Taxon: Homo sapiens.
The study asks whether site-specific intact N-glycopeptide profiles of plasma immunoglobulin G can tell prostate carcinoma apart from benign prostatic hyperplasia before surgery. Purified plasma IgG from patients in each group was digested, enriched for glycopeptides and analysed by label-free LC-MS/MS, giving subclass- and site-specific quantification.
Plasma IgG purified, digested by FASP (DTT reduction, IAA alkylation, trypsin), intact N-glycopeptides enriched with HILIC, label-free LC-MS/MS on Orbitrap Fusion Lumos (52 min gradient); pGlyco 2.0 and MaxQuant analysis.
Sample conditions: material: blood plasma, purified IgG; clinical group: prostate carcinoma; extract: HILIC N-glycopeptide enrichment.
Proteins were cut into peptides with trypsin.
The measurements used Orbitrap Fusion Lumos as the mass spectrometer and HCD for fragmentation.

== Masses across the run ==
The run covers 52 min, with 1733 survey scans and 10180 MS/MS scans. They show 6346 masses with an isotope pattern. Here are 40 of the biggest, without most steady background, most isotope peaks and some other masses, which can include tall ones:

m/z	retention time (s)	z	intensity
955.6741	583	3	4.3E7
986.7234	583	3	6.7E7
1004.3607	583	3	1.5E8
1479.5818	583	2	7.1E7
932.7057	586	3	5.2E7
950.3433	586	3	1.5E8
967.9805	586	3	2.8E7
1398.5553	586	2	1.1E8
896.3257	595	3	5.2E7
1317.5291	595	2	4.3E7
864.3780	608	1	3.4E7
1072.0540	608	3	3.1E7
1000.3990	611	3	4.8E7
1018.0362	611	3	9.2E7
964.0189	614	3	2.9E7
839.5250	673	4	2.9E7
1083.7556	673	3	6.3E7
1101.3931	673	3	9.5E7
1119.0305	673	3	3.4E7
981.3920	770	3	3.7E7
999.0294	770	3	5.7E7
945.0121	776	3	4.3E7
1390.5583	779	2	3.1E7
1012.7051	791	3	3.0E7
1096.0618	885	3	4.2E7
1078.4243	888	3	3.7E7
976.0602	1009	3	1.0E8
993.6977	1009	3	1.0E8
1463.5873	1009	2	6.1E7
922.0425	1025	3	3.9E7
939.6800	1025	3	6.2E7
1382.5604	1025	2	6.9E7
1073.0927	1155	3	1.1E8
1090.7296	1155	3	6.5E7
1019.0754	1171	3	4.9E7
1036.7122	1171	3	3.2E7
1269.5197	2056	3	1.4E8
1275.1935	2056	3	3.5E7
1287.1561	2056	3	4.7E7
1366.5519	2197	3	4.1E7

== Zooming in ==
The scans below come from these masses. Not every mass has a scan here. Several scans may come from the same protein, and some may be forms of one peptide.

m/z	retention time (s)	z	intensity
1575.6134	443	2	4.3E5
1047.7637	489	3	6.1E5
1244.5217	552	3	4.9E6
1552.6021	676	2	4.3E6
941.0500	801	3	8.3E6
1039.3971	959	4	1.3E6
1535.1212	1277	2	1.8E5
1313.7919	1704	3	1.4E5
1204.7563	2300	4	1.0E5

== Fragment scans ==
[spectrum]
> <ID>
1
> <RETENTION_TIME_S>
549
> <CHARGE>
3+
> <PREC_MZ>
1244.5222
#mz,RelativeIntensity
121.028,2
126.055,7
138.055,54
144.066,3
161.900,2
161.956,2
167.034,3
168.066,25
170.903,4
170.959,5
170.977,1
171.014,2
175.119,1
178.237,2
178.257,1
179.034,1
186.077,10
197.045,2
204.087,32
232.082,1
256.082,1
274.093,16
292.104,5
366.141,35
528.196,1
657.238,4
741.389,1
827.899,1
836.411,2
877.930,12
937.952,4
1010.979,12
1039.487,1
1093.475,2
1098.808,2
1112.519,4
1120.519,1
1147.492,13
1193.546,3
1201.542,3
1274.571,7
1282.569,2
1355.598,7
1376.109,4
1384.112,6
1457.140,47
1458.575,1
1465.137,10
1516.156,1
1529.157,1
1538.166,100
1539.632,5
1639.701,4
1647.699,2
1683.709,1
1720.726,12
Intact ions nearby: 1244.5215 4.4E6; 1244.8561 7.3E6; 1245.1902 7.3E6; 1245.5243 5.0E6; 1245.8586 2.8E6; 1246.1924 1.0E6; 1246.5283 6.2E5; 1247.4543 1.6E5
Peaks accounted for: none
Putative peptide: no confident match

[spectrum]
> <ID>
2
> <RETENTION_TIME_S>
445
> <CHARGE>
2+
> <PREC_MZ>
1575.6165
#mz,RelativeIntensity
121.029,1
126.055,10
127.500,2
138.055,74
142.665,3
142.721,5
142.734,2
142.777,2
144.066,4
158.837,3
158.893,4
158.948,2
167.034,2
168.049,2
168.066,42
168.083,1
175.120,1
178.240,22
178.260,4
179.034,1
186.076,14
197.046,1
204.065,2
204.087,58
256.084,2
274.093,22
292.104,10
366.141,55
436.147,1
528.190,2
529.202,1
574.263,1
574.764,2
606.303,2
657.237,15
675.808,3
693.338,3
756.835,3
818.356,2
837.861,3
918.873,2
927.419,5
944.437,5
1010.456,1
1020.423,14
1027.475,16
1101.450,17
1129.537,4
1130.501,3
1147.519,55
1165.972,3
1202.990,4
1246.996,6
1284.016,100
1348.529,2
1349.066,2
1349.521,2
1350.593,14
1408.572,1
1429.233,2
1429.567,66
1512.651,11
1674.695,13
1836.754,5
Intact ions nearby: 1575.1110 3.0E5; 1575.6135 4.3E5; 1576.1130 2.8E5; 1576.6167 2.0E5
Peaks accounted for: 175.120 is y1; 606.303 is y5; 693.338 is y6; 138.055 is oxonium HexNAc fragment; 144.066 is oxonium HexNAc fragment; 168.066 is oxonium HexNAc-2H2O; 186.076 is oxonium HexNAc-H2O; 204.087 is oxonium HexNAc; 274.093 is oxonium NeuAc-H2O; 292.104 is oxonium NeuAc; 366.141 is oxonium HexHexNAc; 528.190 is oxonium Hex2HexNAc; 574.263 is Y1++; 657.237 is oxonium HexHexNAcNeuAc; 675.808 is Y2++; 756.835 is Y3++; 837.861 is Y4++; 918.873 is Y5++; 944.437 is Y0; 1147.519 is Y1; 1350.593 is Y2; 1512.651 is Y3; 1674.695 is Y4; 1836.754 is Y5; 574.764 is Y1++ isotope
Putative peptide: HN[Glycan:HexNAc4Hex5NeuAc2]STGC[Carbamidomethyl]LR at M+1 (prob. 0.90)
Protein: Clusterin (CLU, P10909)

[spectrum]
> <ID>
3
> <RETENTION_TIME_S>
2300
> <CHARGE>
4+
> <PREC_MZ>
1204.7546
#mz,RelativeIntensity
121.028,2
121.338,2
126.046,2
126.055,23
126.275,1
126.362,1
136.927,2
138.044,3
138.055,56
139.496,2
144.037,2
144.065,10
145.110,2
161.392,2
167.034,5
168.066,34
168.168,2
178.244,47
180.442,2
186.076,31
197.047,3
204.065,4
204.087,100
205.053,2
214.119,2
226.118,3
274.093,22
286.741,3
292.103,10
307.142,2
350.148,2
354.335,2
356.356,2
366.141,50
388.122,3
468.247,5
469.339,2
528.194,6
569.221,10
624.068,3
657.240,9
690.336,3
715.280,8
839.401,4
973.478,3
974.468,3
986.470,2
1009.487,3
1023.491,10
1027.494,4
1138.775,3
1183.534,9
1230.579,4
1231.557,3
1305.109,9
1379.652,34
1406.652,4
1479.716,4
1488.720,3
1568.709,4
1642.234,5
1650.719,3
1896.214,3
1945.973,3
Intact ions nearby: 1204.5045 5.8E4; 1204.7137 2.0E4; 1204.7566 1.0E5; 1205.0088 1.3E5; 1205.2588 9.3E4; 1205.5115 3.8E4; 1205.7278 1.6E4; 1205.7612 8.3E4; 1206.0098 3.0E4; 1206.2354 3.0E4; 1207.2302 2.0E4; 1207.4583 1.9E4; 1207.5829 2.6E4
Peaks accounted for: 307.142 is y2; 839.401 is y7; 1023.491 is y9; 1183.534 is y10; 1379.652 is y12; 690.336 is y12++; 1945.973 is y17; 973.478 is y17++; 214.119 is b2; 1027.494 is b9; 1009.487 is b9-H2O; 138.055 is oxonium HexNAc fragment; 144.065 is oxonium HexNAc fragment; 168.066 is oxonium HexNAc-2H2O; 186.076 is oxonium HexNAc-H2O; 204.087 is oxonium HexNAc; 274.093 is oxonium NeuAc-H2O; 292.103 is oxonium NeuAc; 366.141 is oxonium HexHexNAc; 528.194 is oxonium Hex2HexNAc; 657.240 is oxonium HexHexNAcNeuAc; 1305.109 is Y1++; 1406.652 is Y2++; 1568.709 is Y4++; 226.118 is internal PQ; 468.247 is internal PQLE
Putative peptide: N[Glycan:HexNAc5Hex5NeuAc2]VSC[Carbamidomethyl]PQLEVPVC[Carbamidomethyl]PSGFQLSC[Carbamidomethyl]K at M+2 (prob. 0.90)
Protein: von Willebrand factor (VWF, P04275)

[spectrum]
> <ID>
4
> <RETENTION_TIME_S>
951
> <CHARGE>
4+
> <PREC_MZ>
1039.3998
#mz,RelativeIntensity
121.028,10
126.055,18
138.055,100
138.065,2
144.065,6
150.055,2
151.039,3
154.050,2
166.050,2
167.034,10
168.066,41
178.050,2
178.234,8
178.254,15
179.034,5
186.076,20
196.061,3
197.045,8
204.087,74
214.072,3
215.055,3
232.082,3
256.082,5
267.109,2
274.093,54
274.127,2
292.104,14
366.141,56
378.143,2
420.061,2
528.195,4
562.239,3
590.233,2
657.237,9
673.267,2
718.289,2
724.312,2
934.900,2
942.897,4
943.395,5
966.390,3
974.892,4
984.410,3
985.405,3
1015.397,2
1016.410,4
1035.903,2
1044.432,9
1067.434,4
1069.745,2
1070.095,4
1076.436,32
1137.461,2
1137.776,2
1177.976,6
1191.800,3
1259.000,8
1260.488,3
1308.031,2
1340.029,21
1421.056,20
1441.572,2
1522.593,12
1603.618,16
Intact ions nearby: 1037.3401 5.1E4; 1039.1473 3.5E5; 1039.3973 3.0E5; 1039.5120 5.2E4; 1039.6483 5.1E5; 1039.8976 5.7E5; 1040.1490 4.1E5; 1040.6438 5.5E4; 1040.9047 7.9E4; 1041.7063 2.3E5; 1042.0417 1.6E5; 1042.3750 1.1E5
Peaks accounted for: 724.312 is y6; 985.405 is y8; 267.109 is b2; 590.233 is b5; 378.143 is b3-H2O; 673.267 is b6-CH4SO; 562.239 is a5; 138.055 is oxonium HexNAc fragment; 144.065 is oxonium HexNAc fragment; 168.066 is oxonium HexNAc-2H2O; 186.076 is oxonium HexNAc-H2O; 204.087 is oxonium HexNAc; 274.093 is oxonium NeuAc-H2O; 292.104 is oxonium NeuAc; 366.141 is oxonium HexHexNAc; 528.195 is oxonium Hex2HexNAc; 657.237 is oxonium HexHexNAcNeuAc; 974.892 is Y0++; 1076.436 is Y1++; 1177.976 is Y2++; 1259.000 is Y3++; 1340.029 is Y4++; 1421.056 is Y5++
Putative peptide: HEEGHM[Oxidation]LN[Glycan:HexNAc4Hex5NeuAc2]C[Carbamidomethyl]TC[Carbamidomethyl]FGQGR at M+1 (prob. 0.90)
Protein: Fibronectin (FN1, P02751)

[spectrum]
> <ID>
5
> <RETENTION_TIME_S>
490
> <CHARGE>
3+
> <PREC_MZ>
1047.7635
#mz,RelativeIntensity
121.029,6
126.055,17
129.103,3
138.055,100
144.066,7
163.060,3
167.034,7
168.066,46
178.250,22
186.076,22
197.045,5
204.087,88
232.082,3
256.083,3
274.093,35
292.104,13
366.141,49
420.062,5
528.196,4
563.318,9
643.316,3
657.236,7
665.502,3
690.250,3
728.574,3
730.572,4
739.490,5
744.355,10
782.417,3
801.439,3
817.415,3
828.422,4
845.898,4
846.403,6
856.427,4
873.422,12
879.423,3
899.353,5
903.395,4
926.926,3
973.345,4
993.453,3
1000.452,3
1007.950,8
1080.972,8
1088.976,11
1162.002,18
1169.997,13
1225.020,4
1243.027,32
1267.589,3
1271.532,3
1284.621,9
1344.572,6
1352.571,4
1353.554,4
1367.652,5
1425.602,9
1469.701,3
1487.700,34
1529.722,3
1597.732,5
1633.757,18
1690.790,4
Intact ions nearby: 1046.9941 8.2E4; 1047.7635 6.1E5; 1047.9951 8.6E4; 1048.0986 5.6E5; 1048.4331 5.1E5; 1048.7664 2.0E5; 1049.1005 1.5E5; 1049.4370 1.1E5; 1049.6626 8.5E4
Peaks accounted for: 563.318 is y5; 879.423 is y8; 993.453 is y9; 138.055 is oxonium HexNAc fragment; 144.066 is oxonium HexNAc fragment; 168.066 is oxonium HexNAc-2H2O; 186.076 is oxonium HexNAc-H2O; 204.087 is oxonium HexNAc; 274.093 is oxonium NeuAc-H2O; 292.104 is oxonium NeuAc; 366.141 is oxonium HexHexNAc; 528.196 is oxonium Hex2HexNAc; 657.236 is oxonium HexHexNAcNeuAc; 744.355 is Y1++; 845.898 is Y2++; 926.926 is Y3++; 1007.950 is Y4++; 1088.976 is Y5++; 1284.621 is Y0; 1487.700 is Y1; 1633.757 is Y1+Fuc; 1690.790 is Y2; 846.403 is Y2++ isotope
Putative peptide: YKN[Glycan:HexNAc3Hex5Fuc1NeuAc1]NSDISSTR (prob. 0.90)
Protein: Immunoglobulin heavy constant mu (IGHM, P01871)

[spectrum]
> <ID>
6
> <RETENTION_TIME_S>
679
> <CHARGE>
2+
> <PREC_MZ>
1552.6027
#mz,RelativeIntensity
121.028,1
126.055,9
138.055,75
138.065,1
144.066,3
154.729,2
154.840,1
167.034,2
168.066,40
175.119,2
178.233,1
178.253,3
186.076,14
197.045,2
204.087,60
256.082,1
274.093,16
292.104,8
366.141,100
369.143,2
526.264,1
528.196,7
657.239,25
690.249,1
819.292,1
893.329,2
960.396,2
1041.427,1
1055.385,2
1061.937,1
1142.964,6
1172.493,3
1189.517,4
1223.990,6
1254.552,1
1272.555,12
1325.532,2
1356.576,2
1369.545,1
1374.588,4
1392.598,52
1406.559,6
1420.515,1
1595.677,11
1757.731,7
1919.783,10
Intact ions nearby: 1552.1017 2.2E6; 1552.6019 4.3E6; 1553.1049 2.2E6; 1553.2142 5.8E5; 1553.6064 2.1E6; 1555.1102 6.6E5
Peaks accounted for: 175.119 is y1; 526.264 is y4; 369.143 is b3-H2O; 138.055 is oxonium HexNAc fragment; 144.066 is oxonium HexNAc fragment; 168.066 is oxonium HexNAc-2H2O; 186.076 is oxonium HexNAc-H2O; 204.087 is oxonium HexNAc; 274.093 is oxonium NeuAc-H2O; 292.104 is oxonium NeuAc; 366.141 is oxonium HexHexNAc; 528.196 is oxonium Hex2HexNAc; 657.239 is oxonium HexHexNAcNeuAc; 960.396 is Y4++; 1041.427 is Y5++; 1189.517 is Y0; 1392.598 is Y1; 1595.677 is Y2; 1757.731 is Y3; 1919.783 is Y4
Putative peptide: EEQYN[Glycan:HexNAc4Hex5NeuAc1]STYR at M+1 (prob. 0.90)
Protein: Immunoglobulin gamma-1 heavy chain (P0DOX5) (or a close relative)

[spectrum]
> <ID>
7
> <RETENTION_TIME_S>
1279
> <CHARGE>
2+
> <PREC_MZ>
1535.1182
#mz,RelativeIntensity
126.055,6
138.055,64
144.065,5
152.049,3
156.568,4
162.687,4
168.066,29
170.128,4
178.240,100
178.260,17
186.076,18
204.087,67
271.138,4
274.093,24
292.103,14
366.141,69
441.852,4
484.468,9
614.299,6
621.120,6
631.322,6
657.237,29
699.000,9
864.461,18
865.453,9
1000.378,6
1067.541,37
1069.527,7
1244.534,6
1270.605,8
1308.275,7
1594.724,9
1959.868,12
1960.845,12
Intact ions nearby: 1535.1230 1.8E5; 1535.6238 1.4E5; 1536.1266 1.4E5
Peaks accounted for: 271.138 is b3; 631.322 is b6; 614.299 is b6-NH3; 138.055 is oxonium HexNAc fragment; 144.065 is oxonium HexNAc fragment; 168.066 is oxonium HexNAc-2H2O; 186.076 is oxonium HexNAc-H2O; 204.087 is oxonium HexNAc; 274.093 is oxonium NeuAc-H2O; 292.103 is oxonium NeuAc; 366.141 is oxonium HexHexNAc; 657.237 is oxonium HexHexNAcNeuAc; 864.461 is Y0; 1067.541 is Y1; 1270.605 is Y2; 1594.724 is Y4
Putative peptide: GVNFN[Glycan:HexNAc4Hex5NeuAc2]VSK (prob. 0.90)
Protein: Plasma kallikrein (KLKB1, P03952)

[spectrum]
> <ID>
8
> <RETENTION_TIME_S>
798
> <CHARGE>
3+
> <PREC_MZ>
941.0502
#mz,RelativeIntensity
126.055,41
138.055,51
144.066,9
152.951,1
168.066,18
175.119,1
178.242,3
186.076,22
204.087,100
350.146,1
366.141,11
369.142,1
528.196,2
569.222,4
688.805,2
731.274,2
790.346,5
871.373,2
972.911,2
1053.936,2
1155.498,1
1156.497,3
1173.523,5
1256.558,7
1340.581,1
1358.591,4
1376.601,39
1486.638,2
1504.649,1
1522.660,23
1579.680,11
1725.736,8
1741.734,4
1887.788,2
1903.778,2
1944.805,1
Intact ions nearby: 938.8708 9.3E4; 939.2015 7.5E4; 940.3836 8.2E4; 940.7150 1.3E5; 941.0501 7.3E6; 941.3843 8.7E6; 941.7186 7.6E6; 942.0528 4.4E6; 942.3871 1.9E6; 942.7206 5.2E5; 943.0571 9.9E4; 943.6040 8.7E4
Peaks accounted for: none
Putative peptide: no peptide assigned

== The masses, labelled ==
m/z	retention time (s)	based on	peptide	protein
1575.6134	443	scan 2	HN[Glycan:HexNAc4Hex5NeuAc2]STGC[Carbamidomethyl]LR at M+1	CLU
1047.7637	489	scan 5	YKN[Glycan:HexNAc3Hex5Fuc1NeuAc1]NSDISSTR	IGHM
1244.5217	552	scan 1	not assigned	-
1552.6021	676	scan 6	EEQYN[Glycan:HexNAc4Hex5NeuAc1]STYR at M+1	Immunoglobulin gamma-1 heavy chain (P0DOX5) (or a close relative)
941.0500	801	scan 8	not assigned	-
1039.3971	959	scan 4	HEEGHM[Oxidation]LN[Glycan:HexNAc4Hex5NeuAc2]C[Carbamidomethyl]TC[Carbamidomethyl]FGQGR at M+1	FN1
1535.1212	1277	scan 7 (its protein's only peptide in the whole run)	GVNFN[Glycan:HexNAc4Hex5NeuAc2]VSK	KLKB1 (rests on one peptide)
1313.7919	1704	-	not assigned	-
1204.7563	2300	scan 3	N[Glycan:HexNAc5Hex5NeuAc2]VSC[Carbamidomethyl]PQLEVPVC[Carbamidomethyl]PSGFQLSC[Carbamidomethyl]K at M+2	VWF